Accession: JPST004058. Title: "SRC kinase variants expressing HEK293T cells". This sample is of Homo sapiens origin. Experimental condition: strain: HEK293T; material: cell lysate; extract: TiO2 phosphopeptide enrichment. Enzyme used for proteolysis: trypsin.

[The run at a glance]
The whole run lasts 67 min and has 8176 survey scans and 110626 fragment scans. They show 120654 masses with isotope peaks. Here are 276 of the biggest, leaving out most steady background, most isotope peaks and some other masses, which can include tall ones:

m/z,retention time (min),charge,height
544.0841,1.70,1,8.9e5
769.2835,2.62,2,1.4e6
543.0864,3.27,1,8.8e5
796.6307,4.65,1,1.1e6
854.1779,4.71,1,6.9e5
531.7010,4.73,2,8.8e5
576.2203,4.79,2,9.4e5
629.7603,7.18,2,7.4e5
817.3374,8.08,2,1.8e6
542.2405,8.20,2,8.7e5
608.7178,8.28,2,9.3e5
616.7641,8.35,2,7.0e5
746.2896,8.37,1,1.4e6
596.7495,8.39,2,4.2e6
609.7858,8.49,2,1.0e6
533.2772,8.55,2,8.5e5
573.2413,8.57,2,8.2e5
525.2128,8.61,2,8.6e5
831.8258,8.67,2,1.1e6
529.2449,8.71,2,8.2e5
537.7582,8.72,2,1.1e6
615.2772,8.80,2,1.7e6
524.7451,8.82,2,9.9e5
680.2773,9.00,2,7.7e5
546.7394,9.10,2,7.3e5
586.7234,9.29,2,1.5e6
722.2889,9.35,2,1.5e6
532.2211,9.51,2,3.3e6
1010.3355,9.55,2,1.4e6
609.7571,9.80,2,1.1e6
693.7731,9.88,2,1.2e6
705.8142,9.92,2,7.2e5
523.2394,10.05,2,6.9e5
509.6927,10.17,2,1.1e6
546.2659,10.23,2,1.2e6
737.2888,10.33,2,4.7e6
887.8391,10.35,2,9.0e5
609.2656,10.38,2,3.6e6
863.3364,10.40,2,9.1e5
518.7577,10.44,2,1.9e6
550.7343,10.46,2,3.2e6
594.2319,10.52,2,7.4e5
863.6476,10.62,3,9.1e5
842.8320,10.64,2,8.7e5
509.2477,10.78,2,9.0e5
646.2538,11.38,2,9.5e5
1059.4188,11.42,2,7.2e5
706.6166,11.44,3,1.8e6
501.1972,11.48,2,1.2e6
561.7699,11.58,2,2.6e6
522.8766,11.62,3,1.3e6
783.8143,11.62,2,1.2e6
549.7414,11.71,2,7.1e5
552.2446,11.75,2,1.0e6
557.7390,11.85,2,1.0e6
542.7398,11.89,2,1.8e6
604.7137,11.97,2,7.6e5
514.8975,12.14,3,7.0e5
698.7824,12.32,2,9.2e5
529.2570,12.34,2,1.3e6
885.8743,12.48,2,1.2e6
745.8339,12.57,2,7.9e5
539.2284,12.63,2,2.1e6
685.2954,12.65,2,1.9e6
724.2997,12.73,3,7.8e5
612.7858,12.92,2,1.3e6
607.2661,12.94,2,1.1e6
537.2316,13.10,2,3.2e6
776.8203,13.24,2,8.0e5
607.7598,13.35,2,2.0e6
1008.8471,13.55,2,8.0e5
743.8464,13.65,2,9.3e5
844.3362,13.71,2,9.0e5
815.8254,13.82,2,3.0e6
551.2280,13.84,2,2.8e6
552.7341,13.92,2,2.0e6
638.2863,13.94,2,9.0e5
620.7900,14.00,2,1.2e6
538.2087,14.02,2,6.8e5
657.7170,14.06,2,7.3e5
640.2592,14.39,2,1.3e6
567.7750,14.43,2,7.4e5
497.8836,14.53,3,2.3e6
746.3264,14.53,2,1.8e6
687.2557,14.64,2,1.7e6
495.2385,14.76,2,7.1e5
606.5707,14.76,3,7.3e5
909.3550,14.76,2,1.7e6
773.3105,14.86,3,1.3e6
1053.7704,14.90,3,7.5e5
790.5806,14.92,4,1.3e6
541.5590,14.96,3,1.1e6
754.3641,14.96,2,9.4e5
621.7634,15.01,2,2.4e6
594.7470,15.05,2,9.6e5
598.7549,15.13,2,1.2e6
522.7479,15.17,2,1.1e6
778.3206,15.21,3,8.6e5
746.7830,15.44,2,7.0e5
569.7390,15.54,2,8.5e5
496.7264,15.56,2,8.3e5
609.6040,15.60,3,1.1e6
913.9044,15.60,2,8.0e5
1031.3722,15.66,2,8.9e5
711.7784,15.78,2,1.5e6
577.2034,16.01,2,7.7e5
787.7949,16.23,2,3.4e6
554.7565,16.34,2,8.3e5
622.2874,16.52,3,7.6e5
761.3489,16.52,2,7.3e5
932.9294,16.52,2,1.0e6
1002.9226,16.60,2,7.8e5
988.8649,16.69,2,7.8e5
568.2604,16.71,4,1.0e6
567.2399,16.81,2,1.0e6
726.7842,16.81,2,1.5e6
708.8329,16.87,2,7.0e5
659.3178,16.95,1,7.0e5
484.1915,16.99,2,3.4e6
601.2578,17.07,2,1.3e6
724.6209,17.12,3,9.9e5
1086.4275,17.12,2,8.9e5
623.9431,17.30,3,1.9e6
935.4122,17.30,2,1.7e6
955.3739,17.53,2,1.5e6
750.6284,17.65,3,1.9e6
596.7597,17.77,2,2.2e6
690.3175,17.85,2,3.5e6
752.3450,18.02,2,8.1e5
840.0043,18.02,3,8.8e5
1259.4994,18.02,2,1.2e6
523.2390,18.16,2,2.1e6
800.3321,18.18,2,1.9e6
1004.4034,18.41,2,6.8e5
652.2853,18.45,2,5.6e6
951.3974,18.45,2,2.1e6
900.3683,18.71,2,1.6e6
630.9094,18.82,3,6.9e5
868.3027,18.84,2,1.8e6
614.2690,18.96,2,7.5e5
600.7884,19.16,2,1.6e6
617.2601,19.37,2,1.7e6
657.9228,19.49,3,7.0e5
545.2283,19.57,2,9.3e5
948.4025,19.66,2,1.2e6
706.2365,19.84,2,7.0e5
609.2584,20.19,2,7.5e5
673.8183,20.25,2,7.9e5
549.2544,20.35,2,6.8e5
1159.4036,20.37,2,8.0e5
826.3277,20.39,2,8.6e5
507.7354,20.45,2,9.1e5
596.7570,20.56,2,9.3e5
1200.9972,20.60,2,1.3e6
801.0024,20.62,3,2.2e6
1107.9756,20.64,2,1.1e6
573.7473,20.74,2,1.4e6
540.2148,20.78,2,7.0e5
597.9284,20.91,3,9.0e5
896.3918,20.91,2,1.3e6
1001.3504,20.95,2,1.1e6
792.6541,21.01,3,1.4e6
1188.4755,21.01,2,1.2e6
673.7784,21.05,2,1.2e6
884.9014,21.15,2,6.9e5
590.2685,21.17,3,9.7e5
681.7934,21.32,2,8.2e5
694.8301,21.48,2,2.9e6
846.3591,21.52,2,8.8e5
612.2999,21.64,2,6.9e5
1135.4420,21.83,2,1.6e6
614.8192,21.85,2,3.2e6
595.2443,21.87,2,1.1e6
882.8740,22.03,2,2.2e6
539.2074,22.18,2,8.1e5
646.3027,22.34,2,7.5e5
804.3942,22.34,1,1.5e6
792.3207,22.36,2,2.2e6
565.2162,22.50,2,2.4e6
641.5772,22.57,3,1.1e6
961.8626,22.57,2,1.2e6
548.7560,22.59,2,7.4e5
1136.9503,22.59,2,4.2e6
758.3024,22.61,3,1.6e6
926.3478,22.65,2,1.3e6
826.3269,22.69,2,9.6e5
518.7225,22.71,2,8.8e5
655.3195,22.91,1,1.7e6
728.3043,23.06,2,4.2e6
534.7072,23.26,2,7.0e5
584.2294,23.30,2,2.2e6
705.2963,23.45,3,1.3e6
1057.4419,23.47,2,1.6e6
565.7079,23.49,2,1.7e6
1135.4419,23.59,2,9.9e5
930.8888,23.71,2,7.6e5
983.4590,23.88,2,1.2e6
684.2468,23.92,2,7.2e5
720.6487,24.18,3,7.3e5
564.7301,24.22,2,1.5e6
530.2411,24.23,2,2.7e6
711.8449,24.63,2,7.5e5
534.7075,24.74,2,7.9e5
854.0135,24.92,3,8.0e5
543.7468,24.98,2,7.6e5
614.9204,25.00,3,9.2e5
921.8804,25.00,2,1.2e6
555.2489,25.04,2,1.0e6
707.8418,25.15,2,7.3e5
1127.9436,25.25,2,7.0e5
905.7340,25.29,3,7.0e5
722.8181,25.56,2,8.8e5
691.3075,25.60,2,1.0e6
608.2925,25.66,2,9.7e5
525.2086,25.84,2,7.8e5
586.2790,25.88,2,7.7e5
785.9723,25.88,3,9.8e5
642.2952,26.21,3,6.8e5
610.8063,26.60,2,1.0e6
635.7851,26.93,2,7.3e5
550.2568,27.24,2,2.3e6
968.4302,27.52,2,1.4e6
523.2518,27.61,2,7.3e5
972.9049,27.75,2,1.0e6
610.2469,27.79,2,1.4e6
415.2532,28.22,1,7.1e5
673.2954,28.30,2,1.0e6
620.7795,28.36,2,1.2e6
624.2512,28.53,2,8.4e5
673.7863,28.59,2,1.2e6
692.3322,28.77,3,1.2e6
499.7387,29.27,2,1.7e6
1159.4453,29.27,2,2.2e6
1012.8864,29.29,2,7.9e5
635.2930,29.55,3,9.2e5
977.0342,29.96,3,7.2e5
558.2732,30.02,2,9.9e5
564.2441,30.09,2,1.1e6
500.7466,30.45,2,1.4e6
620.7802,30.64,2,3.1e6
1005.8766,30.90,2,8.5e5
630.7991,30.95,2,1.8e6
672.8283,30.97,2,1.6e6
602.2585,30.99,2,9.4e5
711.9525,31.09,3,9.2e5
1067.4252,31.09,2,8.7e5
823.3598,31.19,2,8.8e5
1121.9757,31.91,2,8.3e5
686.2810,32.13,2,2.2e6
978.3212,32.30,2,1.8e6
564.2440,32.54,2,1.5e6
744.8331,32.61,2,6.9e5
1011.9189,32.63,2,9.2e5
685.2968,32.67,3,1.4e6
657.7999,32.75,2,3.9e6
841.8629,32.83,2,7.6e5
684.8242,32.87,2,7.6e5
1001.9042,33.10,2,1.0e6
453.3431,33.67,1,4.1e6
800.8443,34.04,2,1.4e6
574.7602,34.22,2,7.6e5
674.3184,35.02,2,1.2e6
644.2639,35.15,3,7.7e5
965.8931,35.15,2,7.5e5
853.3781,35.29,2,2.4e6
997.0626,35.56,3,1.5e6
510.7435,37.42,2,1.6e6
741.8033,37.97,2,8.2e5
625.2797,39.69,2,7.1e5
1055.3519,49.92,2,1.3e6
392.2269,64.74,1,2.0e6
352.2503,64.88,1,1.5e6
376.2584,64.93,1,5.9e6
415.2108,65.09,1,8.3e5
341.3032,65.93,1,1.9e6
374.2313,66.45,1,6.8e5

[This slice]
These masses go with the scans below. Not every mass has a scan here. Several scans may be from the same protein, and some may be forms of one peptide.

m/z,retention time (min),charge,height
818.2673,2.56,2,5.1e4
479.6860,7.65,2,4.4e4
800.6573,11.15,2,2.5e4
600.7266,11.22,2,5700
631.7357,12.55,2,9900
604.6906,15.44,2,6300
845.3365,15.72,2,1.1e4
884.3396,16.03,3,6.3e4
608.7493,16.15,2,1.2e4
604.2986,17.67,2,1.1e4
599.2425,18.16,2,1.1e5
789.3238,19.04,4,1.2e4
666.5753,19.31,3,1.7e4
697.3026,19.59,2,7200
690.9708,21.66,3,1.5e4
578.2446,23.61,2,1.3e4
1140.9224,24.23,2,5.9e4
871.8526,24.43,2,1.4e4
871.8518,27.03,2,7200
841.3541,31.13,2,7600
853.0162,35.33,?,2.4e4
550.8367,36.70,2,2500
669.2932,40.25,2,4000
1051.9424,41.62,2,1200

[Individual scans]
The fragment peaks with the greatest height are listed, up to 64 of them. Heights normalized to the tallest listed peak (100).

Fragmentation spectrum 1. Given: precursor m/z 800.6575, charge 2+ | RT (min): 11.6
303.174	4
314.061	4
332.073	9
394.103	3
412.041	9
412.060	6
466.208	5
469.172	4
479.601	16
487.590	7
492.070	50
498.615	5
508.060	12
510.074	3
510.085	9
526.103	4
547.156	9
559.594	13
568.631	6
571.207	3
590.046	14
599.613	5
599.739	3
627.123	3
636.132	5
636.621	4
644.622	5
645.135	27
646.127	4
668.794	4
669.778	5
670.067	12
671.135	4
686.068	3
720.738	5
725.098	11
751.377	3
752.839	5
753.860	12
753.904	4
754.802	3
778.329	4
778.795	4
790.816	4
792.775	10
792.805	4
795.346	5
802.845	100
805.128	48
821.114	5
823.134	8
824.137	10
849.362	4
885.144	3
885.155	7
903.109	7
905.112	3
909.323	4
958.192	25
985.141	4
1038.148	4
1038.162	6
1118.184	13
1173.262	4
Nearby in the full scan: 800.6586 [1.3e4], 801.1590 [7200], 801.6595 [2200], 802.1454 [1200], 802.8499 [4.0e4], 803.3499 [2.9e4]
Proposed sequence: no confident match

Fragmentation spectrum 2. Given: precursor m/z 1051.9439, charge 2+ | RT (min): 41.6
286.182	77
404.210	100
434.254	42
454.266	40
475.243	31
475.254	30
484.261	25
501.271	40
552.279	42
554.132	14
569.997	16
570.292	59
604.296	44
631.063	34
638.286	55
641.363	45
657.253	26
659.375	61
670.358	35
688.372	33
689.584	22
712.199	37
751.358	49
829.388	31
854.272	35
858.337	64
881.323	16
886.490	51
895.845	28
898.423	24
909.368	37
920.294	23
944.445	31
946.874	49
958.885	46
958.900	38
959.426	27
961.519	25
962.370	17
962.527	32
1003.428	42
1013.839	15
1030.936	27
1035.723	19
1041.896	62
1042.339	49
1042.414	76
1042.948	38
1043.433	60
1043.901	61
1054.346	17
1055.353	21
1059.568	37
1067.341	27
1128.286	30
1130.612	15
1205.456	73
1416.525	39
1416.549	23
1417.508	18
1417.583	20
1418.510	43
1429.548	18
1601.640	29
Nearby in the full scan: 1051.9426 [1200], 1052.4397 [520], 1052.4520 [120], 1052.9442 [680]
Proposed sequence: SVVSQSVC[+57.0215]DY[+79.9663]FFEAQEK
Estimated confidence: 0.98
From: AP-3 complex subunit mu-1 (AP3M1, Q9Y2T2)
Identified fragments:
404.210	y3
475.254	y4
501.271	b5
570.292	b6-H2O
604.296	y5
751.358	y6
829.388	b8-H2O
898.423	y7
909.368	y14 2+
958.885	y15 2+
1042.948	p-H2O 2+
1043.433	p-NH3 2+
1205.456	b10
1416.525	y10

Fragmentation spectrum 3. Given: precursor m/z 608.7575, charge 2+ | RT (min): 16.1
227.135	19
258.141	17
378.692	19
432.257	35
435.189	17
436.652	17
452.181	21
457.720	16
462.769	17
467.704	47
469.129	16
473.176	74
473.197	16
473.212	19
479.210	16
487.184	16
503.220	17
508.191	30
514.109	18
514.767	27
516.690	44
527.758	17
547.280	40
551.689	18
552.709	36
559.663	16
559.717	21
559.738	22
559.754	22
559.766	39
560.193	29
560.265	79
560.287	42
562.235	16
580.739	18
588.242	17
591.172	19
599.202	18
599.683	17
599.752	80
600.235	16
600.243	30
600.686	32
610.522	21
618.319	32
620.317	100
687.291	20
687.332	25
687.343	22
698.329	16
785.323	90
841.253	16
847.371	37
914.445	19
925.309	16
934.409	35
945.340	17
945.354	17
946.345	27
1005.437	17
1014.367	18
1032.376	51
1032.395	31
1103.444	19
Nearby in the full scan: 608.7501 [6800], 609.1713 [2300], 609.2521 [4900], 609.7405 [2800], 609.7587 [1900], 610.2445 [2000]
Proposed sequence: LASC[+57.0215]S[+79.9663]ADGTVR
Estimated confidence: 0.99
From: Striatin-4 (STRN4, Q9NRL3)
Identified fragments:
258.141	int. GTV
432.257	y4
467.704	y9-H3PO4 2+
473.176	y8 2+
503.220	y10-H3PO4 2+
516.690	y9 2+
547.280	y5
559.766	p-H3PO4 2+
599.752	p-H2O 2+
600.243	p-NH3 2+
618.319	y6
687.343	y7-H3PO4
785.323	y7
847.371	y8-H3PO4
925.309	b9-H2O
934.409	y9-H3PO4
945.354	y8
1005.437	y10-H3PO4
1014.367	y9-H2O
1032.376	y9

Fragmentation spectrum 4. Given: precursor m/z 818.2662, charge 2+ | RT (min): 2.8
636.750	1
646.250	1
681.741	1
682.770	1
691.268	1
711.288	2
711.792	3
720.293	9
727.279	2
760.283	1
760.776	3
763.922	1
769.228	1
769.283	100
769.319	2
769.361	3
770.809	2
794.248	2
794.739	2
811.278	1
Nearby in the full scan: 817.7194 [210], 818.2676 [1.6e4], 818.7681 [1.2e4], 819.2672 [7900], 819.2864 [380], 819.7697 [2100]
Proposed sequence: unassigned

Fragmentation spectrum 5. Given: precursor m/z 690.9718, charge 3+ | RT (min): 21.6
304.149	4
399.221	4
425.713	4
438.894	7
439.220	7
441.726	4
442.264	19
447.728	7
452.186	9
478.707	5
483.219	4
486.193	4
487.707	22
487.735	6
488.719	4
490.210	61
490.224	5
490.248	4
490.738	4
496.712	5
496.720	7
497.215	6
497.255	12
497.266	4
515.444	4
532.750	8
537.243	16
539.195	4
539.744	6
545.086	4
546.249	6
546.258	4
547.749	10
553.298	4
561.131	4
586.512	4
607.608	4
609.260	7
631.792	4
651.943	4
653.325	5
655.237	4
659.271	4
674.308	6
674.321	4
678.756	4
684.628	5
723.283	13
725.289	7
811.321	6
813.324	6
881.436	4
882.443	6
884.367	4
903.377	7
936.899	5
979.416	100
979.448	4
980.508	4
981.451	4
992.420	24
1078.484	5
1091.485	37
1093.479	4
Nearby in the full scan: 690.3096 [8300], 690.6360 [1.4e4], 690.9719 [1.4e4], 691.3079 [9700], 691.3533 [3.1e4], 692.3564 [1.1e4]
Proposed sequence: RSSQPS[+79.9663]PTAVPASDS[+79.9663]PPTK via the M+1 peak
Estimated confidence: 0.30
Also possible: RSS[+79.9663]QPSPTAVPASDS[+79.9663]PPTK via the M+1 peak (0.30); RS[+79.9663]SQPSPTAVPASDS[+79.9663]PPTK via the M+1 peak (0.25)
From: MAP7 domain-containing protein 1 (MAP7D1, Q3KQU3)
Identified fragments (first sequence):
442.264	y4
447.728	b9-H3PO4 2+
452.186	b8-H2O 2+
487.707	b9-H2O 2+
490.210	y9 2+
496.712	b9 2+
497.215	b9 2+ 13C
497.255	b10-H3PO4 2+
537.243	b10-H2O 2+
539.744	y10 2+
546.249	b10 2+
609.260	y5
674.308	y13 2+
684.628	p-H2O 3+
723.283	b6
811.321	y7
881.436	y9-H3PO4
882.443	y9-H3PO4 13C
903.377	b8-H2O
979.416	y9
980.508	y10-H3PO4
992.420	b9
1078.484	y10
1091.485	b10

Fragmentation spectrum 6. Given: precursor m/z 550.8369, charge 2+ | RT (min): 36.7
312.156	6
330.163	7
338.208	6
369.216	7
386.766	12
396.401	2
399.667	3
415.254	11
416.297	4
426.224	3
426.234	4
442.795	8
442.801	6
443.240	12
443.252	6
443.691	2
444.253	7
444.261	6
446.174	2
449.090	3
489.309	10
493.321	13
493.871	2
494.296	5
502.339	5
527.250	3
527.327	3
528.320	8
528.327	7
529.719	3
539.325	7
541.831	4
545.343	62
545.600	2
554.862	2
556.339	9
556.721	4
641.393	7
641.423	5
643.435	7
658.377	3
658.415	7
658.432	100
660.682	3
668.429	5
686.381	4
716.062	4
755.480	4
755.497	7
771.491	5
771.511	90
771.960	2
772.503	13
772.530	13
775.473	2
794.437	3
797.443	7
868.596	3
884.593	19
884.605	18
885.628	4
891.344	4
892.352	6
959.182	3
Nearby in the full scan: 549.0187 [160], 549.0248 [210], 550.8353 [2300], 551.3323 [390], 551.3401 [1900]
Proposed sequence: ESIILKLER
Estimated confidence: 0.65
From: Kinesin-like protein KIF20B (KIF20B, Q96Q89), if the peptide is right
Identified fragments:
312.156	b3-H2O
330.163	b3
415.254	a4
442.801	y7 2+
443.252	b4
527.327	y4-H2O
528.320	y4-NH3
541.831	p-H2O 2+
545.343	y4
556.339	b5
641.393	y5-NH3
658.432	y5
771.511	y6
884.593	y7

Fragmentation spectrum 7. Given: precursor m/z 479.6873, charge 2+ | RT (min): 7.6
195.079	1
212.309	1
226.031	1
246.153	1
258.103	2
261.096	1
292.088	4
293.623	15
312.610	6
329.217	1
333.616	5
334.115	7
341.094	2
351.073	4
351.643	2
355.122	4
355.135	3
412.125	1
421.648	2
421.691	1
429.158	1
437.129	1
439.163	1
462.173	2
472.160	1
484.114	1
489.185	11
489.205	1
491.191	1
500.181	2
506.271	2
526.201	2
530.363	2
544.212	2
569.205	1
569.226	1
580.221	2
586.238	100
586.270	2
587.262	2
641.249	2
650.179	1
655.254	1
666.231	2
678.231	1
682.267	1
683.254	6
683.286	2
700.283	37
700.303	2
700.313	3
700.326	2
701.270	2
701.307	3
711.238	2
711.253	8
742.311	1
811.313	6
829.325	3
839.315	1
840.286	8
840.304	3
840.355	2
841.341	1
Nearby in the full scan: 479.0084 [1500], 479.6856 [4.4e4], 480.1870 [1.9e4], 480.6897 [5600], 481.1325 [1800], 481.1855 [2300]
Proposed sequence: EENPY[+79.9663]AR
Estimated confidence: 0.99
From: Pituitary tumor-transforming gene 1 protein-interacting protein (PTTG1IP, P53801)
Identified fragments:
246.153	y2
293.623	y4 2+
355.122	b3-H2O
412.125	int. PY[+79.9663]A
472.160	y3-NH3
489.185	y3
569.205	y4-NH3
586.238	y4
683.254	y5-NH3
700.283	y5
811.313	y6-H2O
829.325	y6

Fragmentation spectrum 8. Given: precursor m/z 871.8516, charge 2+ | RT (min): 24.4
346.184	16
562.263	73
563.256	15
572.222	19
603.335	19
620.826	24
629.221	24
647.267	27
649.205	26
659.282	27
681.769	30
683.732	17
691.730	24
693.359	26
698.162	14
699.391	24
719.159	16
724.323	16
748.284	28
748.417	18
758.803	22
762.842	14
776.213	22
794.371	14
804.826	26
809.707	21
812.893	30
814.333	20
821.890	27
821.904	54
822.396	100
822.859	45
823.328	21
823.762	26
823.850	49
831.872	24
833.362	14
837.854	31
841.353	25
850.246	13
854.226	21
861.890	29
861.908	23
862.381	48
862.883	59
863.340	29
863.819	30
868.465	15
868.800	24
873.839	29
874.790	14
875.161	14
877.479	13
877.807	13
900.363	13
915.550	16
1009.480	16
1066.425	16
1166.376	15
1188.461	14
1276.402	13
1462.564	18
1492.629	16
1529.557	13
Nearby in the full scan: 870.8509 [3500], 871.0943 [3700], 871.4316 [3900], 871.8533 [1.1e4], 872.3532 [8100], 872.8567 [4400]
Proposed sequence: RGPGLY[+79.9663]Y[+79.9663]VDSEGNR
Estimated confidence: 0.90
From: Proteasome subunit beta type-5 (PSMB5, P28074)
Identified fragments:
346.184	y3
562.263	y5
659.282	y6-H2O
724.323	b6
822.859	p-H3PO4 2+
863.340	p-NH3 2+
1066.425	b8

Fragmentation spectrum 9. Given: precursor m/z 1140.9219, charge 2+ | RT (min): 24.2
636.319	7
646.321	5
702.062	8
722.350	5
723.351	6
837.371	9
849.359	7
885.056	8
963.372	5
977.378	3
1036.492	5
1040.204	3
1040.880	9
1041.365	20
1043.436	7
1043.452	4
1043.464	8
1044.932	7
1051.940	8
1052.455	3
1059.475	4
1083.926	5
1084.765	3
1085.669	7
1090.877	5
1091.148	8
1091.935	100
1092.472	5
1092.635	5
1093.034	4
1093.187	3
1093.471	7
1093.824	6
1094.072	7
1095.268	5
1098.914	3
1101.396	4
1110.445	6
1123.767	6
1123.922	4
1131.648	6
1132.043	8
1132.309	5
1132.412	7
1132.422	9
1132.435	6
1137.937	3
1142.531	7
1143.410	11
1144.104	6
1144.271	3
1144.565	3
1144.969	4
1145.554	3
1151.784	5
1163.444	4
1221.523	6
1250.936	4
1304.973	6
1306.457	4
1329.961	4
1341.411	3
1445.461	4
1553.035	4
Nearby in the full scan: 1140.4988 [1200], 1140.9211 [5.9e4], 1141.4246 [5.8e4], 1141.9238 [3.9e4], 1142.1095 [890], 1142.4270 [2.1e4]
Proposed sequence: LSSSDRY[+79.9663]SDAS[+79.9663]DDSFSEPR
Estimated confidence: 0.35
Also possible: LSSSDRYS[+79.9663]DAS[+79.9663]DDSFSEPR (0.20); LSSSDRY[+79.9663]S[+79.9663]DASDDSFSEPR (0.15); LSSS[+79.9663]DRYSDAS[+79.9663]DDSFSEPR (0.05)
From: CTP synthase 2 (CTPS2, Q9NRF8), if the peptide is right
Identified fragments (first sequence):
646.321	b6
722.350	y6
837.371	y7
1040.880	y17 2+
1091.935	p-H3PO4 2+
1092.472	y10-H3PO4
1101.396	y9-H2O
1132.412	p-NH3 2+

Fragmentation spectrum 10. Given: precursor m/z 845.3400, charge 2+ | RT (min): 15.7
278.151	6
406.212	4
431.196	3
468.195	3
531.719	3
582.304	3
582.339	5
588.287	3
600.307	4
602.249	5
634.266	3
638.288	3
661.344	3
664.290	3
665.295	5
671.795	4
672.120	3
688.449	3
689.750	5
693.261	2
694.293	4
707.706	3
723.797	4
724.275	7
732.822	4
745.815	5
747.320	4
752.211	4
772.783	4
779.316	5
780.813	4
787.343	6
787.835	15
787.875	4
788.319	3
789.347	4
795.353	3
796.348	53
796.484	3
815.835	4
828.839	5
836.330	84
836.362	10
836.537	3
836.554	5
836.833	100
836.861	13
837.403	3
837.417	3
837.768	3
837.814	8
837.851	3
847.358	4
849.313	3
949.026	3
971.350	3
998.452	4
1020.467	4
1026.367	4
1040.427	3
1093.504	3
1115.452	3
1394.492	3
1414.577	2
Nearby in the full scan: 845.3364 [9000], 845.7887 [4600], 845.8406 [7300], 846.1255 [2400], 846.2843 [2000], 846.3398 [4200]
Proposed sequence: ELGC[+57.0215]DRQS[+79.9663]EEQMK
Estimated confidence: 0.99
From: Probable ATP-dependent RNA helicase DDX20 (DDX20, Q9UHI6)
Identified fragments:
278.151	y2
406.212	y3
431.196	y7-H3PO4 2+
664.290	y5
724.275	y11 2+
780.813	y12 2+
796.348	p-H3PO4 2+
836.330	p-H2O 2+
836.833	p-NH3 2+
1026.367	b8
1115.452	y8
1394.492	b11-H2O

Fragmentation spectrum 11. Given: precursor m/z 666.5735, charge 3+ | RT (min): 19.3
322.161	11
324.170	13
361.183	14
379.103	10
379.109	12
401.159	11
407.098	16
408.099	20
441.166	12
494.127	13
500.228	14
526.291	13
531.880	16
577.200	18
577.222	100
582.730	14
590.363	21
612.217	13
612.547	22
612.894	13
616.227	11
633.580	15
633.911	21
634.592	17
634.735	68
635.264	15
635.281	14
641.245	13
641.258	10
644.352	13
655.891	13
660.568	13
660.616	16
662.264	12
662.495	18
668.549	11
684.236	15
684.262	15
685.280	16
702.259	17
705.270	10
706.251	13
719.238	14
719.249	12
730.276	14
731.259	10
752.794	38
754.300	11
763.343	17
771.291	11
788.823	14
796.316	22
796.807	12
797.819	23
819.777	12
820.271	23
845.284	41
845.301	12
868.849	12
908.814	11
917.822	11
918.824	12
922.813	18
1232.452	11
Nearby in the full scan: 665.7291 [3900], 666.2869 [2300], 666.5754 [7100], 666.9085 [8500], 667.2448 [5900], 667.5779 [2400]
Proposed sequence: YY[+79.9663]SHVDYRDY[+79.9663]DEGR
Estimated confidence: 0.70
Also possible: YY[+79.9663]SHVDY[+79.9663]RDYDEGR (0.15); Y[+79.9663]YSHVDYRDY[+79.9663]DEGR (0.10)
From: Periphilin-1 (PPHLN1, Q8NEY8)
Identified fragments (first sequence):
361.183	y3
379.103	a2
407.098	b2
494.127	b3
577.222	y8 2+
582.730	b8 2+
612.217	y13 3+
612.547	y13 3+ 13C
633.911	p-H3PO4 3+
634.735	y9 2+
660.568	p-H2O 3+
684.262	y10 2+
719.238	y5
752.794	y11 2+
796.316	y12 2+
845.284	b6
908.814	y13-H2O 2+
917.822	y13 2+

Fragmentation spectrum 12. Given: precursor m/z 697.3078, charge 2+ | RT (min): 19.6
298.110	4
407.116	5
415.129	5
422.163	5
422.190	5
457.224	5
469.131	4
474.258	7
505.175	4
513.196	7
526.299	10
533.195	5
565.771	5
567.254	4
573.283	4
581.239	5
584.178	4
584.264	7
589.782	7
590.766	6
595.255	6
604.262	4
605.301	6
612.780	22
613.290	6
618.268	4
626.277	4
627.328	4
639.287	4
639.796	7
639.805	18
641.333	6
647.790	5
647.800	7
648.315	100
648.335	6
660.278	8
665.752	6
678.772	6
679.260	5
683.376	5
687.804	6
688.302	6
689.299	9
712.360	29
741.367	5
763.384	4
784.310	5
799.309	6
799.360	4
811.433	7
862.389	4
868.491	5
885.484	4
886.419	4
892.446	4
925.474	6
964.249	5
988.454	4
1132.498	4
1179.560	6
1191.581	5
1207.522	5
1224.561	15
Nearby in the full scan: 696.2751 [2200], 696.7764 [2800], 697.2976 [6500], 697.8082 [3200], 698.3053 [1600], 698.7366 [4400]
Proposed sequence: VSS[+79.9663]DNVADLHEK
Estimated confidence: 0.65
Also possible: VS[+79.9663]SDNVADLHEK (0.35)
From: Proteasome subunit beta type-5 (PSMB5, P28074)
Identified fragments (first sequence):
469.131	b4
526.299	y4
584.264	b6-H3PO4
595.255	y10-H2O 2+
604.262	y10 2+
641.333	y5
648.315	p-H3PO4 2+
688.302	p-H2O 2+
712.360	y6
811.433	y7
925.474	y8
1207.522	y10

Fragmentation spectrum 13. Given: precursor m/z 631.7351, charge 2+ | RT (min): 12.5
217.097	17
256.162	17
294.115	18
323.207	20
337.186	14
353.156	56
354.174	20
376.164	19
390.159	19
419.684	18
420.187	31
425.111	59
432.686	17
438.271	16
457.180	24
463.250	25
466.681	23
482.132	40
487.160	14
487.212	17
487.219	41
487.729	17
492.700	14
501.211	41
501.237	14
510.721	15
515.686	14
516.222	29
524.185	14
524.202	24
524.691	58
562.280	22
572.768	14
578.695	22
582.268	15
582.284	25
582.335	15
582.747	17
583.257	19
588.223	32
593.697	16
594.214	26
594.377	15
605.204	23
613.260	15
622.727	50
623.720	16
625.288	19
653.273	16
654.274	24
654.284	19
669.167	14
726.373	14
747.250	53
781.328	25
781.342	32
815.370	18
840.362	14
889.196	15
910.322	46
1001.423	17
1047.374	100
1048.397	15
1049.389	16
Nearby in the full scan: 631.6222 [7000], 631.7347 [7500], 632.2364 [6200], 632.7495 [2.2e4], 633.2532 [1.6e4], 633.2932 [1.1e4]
Proposed sequence: SQHYHQGYY[+79.9663]
Estimated confidence: 0.99
From: Heterogeneous nuclear ribonucleoprotein U (HNRNPU, Q00839)
Identified fragments:
353.156	b3
419.684	b7 2+
425.111	y2
482.132	y3
492.700	b8-NH3 2+
501.211	b8 2+
516.222	b4
524.185	y7 2+
582.747	p-H3PO4 2+
588.223	y8 2+
622.727	p-H2O 2+
625.288	a5
653.273	b5
747.250	y5
781.342	b6
910.322	y6
1001.423	b8
1047.374	y7

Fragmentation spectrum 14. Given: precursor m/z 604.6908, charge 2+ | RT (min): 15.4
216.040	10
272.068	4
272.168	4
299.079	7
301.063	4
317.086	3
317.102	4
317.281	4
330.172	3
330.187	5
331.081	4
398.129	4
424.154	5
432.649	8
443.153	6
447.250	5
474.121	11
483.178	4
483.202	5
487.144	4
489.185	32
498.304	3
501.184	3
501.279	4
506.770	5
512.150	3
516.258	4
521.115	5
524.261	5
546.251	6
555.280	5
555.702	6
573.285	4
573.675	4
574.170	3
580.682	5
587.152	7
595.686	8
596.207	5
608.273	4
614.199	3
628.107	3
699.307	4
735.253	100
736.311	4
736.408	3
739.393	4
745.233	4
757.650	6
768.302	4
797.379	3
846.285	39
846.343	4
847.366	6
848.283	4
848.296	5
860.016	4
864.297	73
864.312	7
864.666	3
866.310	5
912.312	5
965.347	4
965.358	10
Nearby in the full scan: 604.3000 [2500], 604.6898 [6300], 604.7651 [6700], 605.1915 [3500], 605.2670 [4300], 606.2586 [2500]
Proposed sequence: Y[+79.9663]TEMDY[+79.9663]AR
Estimated confidence: 0.90
Also possible: YT[+79.9663]EMDY[+79.9663]AR (0.05)
From: mRNA turnover protein 4 homolog (MRTO4, Q9UKD2)
Identified fragments (first sequence):
216.040	a1
317.086	a2
432.649	y6 2+
474.121	b3
483.178	y7 2+
489.185	y3
555.702	p-H3PO4 2+
587.152	b4-H2O
595.686	p-H2O 2+
735.253	y5
846.285	y6-H2O
864.297	y6
965.347	y7

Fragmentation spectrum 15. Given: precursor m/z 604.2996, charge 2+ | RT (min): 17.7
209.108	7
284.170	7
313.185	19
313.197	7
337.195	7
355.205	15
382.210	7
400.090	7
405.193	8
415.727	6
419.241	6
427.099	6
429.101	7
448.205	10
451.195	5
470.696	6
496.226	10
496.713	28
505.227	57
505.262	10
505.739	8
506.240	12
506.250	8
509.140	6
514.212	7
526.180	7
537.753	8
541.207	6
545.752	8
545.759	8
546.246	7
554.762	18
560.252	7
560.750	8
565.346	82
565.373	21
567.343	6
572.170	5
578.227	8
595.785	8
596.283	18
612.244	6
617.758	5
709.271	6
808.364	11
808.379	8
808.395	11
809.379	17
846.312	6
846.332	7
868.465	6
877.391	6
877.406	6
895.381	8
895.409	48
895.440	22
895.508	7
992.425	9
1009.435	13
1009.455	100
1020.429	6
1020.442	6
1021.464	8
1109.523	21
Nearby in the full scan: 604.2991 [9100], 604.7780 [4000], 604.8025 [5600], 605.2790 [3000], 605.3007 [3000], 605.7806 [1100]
Proposed sequence: VVNSY[+79.9663]PLAHK
Estimated confidence: 0.99
From: Probable ATP-dependent RNA helicase DDX20 (DDX20, Q9UHI6)
Identified fragments:
284.170	y2
313.185	b3
337.195	y3-H2O
355.205	y3
382.210	b4-H2O
419.241	int. PLAH
448.205	y7 2+
496.226	y8-H2O 2+
496.713	y8-NH3 2+
505.227	y8 2+
541.207	int. SY[+79.9663]PL
545.759	y9-H2O 2+
546.246	y9-NH3 2+
554.762	y9 2+
565.346	y5
595.785	p-NH3 2+
808.379	y6
877.391	y7-H2O
895.409	y7
992.425	y8-NH3
1009.455	y8

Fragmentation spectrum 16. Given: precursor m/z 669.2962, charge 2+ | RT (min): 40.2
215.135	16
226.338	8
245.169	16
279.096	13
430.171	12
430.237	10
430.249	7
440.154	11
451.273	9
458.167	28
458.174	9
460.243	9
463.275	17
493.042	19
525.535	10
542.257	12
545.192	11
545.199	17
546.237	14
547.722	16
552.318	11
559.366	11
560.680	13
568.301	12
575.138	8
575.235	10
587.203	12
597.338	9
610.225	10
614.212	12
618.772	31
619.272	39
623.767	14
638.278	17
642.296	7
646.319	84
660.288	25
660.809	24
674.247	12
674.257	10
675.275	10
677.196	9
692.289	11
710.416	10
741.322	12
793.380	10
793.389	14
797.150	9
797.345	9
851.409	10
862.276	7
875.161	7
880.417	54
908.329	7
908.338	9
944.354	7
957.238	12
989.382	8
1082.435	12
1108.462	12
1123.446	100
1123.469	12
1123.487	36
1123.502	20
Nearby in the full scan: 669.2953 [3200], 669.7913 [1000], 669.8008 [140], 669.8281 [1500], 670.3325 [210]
Proposed sequence: TLY[+79.9663]SFSEWPK
Estimated confidence: 0.99
From: Chromodomain-helicase-DNA-binding protein 6 (CHD6, Q8TD26)
Identified fragments:
215.135	b2
430.171	a3
430.249	y3
440.154	b3-H2O
458.167	b3
542.257	y4-NH3
545.199	b4
618.772	y9 2+
619.272	y9 2+ 13C
646.319	y5
660.288	p-H2O 2+
674.257	b5-H2O
793.389	y6
880.417	y7
908.338	b7
1123.446	y8

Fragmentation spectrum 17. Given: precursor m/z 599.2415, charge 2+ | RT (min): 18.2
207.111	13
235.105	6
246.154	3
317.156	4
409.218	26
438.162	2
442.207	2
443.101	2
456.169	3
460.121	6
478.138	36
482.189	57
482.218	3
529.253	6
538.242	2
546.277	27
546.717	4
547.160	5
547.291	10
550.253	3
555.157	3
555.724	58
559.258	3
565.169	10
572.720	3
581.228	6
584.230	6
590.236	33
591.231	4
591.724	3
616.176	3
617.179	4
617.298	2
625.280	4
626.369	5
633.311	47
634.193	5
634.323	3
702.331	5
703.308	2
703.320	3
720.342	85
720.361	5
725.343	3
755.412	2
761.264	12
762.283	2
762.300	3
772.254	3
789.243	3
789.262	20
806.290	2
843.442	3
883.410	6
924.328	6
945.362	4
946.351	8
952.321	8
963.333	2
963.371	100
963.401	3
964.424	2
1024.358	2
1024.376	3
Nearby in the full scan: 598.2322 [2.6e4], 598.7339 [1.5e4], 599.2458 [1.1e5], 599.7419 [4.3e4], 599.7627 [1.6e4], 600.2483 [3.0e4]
Proposed sequence: SFY[+79.9663]SSHYAR
Estimated confidence: 0.99
From: Periphilin-1 (PPHLN1, Q8NEY8)
Identified fragments:
207.111	a2
235.105	b2
246.154	y2
317.156	y5 2+
409.218	y3
460.121	b3-H2O
478.138	b3
482.189	y7 2+
529.253	y4-NH3
546.277	y4
546.717	y8-H2O 2+
547.160	b4-H2O
550.253	p-H3PO4 2+
555.157	int. Y[+79.9663]SSH
555.724	y8 2+
565.169	b4
590.236	p-H2O 2+
633.311	y5
634.193	b5-H2O
702.331	y6-H2O
703.320	y6-NH3
720.342	y6
761.264	a6
789.262	b6
924.328	a7
945.362	y7-H2O
946.351	y7-NH3
952.321	b7
963.371	y7

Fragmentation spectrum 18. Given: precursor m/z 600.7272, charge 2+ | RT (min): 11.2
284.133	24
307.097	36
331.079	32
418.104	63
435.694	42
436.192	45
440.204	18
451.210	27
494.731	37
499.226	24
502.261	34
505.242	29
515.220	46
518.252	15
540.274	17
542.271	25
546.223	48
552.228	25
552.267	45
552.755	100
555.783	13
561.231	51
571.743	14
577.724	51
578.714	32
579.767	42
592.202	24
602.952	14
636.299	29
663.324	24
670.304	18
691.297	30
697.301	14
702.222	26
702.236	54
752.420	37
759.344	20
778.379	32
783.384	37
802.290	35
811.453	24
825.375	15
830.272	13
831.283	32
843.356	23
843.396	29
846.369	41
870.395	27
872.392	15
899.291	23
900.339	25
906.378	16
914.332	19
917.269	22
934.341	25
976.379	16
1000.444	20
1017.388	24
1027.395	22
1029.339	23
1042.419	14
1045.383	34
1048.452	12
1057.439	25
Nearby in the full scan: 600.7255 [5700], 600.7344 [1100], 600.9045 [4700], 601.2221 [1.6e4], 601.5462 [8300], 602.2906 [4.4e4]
Proposed sequence: SY[+79.9663]SFHQSQH
Estimated confidence: 0.25
Also possible: S[+79.9663]YSFHQSQH (0.05)
From: Periphilin-1 (PPHLN1, Q8NEY8), if the peptide is right
Identified fragments (first sequence):
284.133	y2
418.104	b3
435.694	y7 2+
436.192	y7 2+ 13C
499.226	y4
702.222	b5
802.290	a6
830.272	b6
870.395	y7
899.291	b7-H2O
1045.383	b8

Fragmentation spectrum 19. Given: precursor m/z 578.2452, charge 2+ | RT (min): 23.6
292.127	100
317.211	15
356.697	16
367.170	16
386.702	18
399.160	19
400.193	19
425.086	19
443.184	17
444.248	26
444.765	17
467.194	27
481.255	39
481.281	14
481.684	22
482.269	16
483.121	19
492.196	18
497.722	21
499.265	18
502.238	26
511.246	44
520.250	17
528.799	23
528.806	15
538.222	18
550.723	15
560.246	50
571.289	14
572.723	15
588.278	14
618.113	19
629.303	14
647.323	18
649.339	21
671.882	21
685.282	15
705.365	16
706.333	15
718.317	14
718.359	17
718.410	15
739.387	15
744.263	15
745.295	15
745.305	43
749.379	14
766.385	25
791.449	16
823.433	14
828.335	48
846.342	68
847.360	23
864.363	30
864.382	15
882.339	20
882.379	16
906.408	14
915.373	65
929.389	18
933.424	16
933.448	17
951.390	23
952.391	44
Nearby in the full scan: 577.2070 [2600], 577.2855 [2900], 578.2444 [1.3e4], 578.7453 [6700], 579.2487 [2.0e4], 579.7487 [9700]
Proposed sequence: ARPSS[+79.9663]PSTSW
Estimated confidence: 0.30
Also possible: ARPS[+79.9663]SPSTSW (0.10)
From: MAP7 domain-containing protein 1 (MAP7D1, Q3KQU3), if the peptide is right
Identified fragments (first sequence):
292.127	y2
467.194	b9-H2O 2+
481.255	b5-H3PO4
744.263	y6
745.305	b7-H2O
766.385	b8-H3PO4
846.342	b8-H2O
864.363	b8
951.390	b9

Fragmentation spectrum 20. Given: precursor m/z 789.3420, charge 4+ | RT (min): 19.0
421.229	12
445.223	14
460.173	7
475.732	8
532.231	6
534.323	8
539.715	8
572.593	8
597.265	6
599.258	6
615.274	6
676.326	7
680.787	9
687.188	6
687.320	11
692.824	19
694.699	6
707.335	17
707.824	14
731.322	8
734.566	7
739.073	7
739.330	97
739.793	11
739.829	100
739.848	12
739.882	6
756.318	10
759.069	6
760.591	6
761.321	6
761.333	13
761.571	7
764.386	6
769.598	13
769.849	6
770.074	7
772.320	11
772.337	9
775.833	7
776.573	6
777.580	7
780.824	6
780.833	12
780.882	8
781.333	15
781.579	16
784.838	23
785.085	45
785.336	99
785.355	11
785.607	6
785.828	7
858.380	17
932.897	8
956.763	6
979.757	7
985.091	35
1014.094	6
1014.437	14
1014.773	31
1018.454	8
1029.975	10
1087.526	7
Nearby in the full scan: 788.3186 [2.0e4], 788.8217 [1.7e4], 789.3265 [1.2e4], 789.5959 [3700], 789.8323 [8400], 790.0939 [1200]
Proposed sequence: NSSY[+79.9663]VHGGVDASGKPQEAVY[+79.9663]GQNDIHHK
Estimated confidence: 0.75
Also possible: NS[+79.9663]SYVHGGVDASGKPQEAVY[+79.9663]GQNDIHHK (0.05)
From: Ras GTPase-activating protein-binding protein 2 (G3BP2, Q9UN86)
Identified fragments (first sequence):
421.229	y3
534.323	y4
572.593	y14 3+
739.073	y26 4+
784.838	p-H2O 4+
785.085	p-NH3 4+
785.336	p-NH3 4+ 13C
858.380	y14 2+
932.897	b18 2+
985.091	y26 3+
1014.094	y27 3+
1014.437	y27 3+ 13C
1014.773	y27 3+ 13C2
1029.975	y18 2+

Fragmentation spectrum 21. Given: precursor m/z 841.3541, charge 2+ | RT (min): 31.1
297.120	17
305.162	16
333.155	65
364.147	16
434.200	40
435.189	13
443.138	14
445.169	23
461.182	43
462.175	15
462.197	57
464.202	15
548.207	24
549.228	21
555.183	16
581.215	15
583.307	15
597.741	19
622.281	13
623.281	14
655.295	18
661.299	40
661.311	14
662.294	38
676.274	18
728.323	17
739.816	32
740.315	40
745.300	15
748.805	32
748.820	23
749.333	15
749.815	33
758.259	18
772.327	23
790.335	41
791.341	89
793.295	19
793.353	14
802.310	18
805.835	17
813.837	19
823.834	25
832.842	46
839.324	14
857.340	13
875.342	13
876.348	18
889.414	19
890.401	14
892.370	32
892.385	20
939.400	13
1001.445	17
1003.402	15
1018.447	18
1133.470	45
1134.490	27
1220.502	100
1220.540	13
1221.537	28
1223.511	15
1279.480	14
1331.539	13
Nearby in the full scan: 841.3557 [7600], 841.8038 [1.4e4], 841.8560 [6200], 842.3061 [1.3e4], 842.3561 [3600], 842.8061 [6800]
Proposed sequence: ANFESDEVELSY[+79.9663]AK
Estimated confidence: 0.99
From: Heterogeneous nuclear ribonucleoprotein U (HNRNPU, Q00839)
Identified fragments:
305.162	a3
333.155	b3
364.147	int. FES
434.200	a4
445.169	b4-NH3
461.182	y3
462.197	b4
548.207	y4
549.228	b5
661.299	y5
739.816	y12-H2O 2+
740.315	y12-H2O 2+ 13C
748.820	y12 2+
772.327	y6-H2O
790.335	y6
793.295	b7
805.835	y13 2+
832.842	p-NH3 2+
875.342	b8-NH3
889.414	y7
892.370	b8
1003.402	b9-H2O
1018.447	y8
1133.470	y9
1134.490	b10
1220.502	y10
1221.537	b11
1331.539	y11-H2O

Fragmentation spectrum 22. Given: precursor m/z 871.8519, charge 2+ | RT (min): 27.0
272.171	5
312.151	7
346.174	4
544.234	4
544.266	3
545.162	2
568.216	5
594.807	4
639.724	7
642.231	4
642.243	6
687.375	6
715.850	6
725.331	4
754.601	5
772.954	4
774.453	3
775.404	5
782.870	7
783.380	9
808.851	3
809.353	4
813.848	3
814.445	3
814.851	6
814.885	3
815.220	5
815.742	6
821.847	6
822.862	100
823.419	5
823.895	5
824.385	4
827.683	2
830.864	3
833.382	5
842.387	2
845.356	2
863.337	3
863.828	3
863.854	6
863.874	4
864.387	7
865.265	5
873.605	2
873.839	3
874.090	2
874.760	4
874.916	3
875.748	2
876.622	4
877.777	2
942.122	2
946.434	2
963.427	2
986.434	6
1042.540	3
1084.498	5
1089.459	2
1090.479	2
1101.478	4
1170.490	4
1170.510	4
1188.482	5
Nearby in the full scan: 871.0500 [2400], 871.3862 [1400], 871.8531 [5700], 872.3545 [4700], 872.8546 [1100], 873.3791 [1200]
Proposed sequence: RGPGLYY[+79.9663]VDS[+79.9663]EGNR
Estimated confidence: 0.30
Also possible: RGPGLY[+79.9663]YVDS[+79.9663]EGNR (0.30)
From: Proteasome subunit beta type-5 (PSMB5, P28074), if the peptide is right
Identified fragments (first sequence):
642.231	y5
822.862	p-H3PO4 2+
863.337	p-NH3 2+
986.434	b8
1101.478	b9
1170.490	b10-H3PO4

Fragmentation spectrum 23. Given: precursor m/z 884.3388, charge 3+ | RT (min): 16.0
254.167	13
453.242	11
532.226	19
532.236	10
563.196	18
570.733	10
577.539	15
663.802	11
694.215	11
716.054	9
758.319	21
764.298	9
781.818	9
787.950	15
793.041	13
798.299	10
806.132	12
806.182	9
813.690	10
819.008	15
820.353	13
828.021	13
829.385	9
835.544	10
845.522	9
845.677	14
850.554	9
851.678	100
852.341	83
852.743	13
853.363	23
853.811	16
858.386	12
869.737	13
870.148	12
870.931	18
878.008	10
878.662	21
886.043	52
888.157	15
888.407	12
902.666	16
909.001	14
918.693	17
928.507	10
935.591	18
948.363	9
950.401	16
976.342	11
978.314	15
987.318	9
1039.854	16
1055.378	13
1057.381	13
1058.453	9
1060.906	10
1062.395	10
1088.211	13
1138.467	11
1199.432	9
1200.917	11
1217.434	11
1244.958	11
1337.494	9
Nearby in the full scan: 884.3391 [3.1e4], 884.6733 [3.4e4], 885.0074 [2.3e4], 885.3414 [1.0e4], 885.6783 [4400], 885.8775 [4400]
Proposed sequence: RPPT[+79.9663]PEAQS[+79.9663]EEERS[+79.9663]DEEPEAK
Estimated confidence: 0.60
From: PAXIP1-associated glutamate-rich protein 1 (PAGR1, Q9BTK6), if the peptide is right
Identified fragments:
532.226	b4
570.733	y9 2+
758.319	b6
764.298	y12 2+
851.678	p-H3PO4 3+
878.662	p-NH3 3+
1039.854	b16 2+
1055.378	b17-H3PO4 2+
1199.432	y19 2+
1217.434	b19 2+

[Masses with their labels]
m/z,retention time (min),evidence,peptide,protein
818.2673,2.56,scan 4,not assigned,-
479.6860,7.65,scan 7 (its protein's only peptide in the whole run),EENPY[+79.9663]AR,PTTG1IP (rests on one peptide)
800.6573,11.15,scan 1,not assigned,-
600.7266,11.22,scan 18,SY[+79.9663]SFHQSQH (only a guess),"PPHLN1, if the peptide is right"
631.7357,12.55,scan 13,SQHYHQGYY[+79.9663],HNRNPU
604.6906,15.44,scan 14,Y[+79.9663]TEMDY[+79.9663]AR (site uncertain),MRTO4
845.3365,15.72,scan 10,ELGC[+57.0215]DRQS[+79.9663]EEQMK,DDX20
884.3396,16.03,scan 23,RPPT[+79.9663]PEAQS[+79.9663]EEERS[+79.9663]DEEPEAK (uncertain),"PAGR1, if the peptide is right"
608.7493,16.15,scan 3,LASC[+57.0215]S[+79.9663]ADGTVR,STRN4
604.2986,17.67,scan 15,VVNSY[+79.9663]PLAHK,DDX20
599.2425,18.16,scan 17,SFY[+79.9663]SSHYAR,PPHLN1
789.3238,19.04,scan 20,NSSY[+79.9663]VHGGVDASGKPQEAVY[+79.9663]GQNDIHHK (site uncertain),G3BP2
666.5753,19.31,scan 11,YY[+79.9663]SHVDYRDY[+79.9663]DEGR (site uncertain),PPHLN1
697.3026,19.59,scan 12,VSS[+79.9663]DNVADLHEK (site uncertain),PSMB5
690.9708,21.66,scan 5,RSSQPS[+79.9663]PTAVPASDS[+79.9663]PPTK via the M+1 peak (site uncertain),MAP7D1
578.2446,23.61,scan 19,ARPSS[+79.9663]PSTSW (only a guess),"MAP7D1, if the peptide is right"
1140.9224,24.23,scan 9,LSSSDRY[+79.9663]SDAS[+79.9663]DDSFSEPR (only a guess),"CTPS2, if the peptide is right"
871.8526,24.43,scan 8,RGPGLY[+79.9663]Y[+79.9663]VDSEGNR,PSMB5
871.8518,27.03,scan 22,RGPGLYY[+79.9663]VDS[+79.9663]EGNR (only a guess),"PSMB5, if the peptide is right"
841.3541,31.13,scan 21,ANFESDEVELSY[+79.9663]AK,HNRNPU
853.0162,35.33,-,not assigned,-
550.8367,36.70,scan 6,ESIILKLER (uncertain),"KIF20B, if the peptide is right"
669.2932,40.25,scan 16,TLY[+79.9663]SFSEWPK,CHD6
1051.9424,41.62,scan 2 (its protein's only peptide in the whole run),SVVSQSVC[+57.0215]DY[+79.9663]FFEAQEK,AP3M1 (rests on one peptide)

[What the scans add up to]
- Scans 8 and 12: 2 peptides of Proteasome subunit beta type-5 (PSMB5, P28074). These scans cover residues 166-179 and 246-257 of its 263 residues. Scan 22 may belong here too.
- Scans 10 and 15: 2 peptides of Probable ATP-dependent RNA helicase DDX20 (DDX20, Q9UHI6). These scans cover residues 282-291 and 535-547 of its 824 residues.
- Scans 11 and 17: 2 peptides of Periphilin-1 (PPHLN1, Q8NEY8). These scans cover residues 52-65 and 110-118 of its 458 residues. Scan 18 may belong here too.
- Scans 13 and 21: 2 peptides of Heterogeneous nuclear ribonucleoprotein U (HNRNPU, Q00839). These scans cover residues 410-423 and 817-825 of its 825 residues.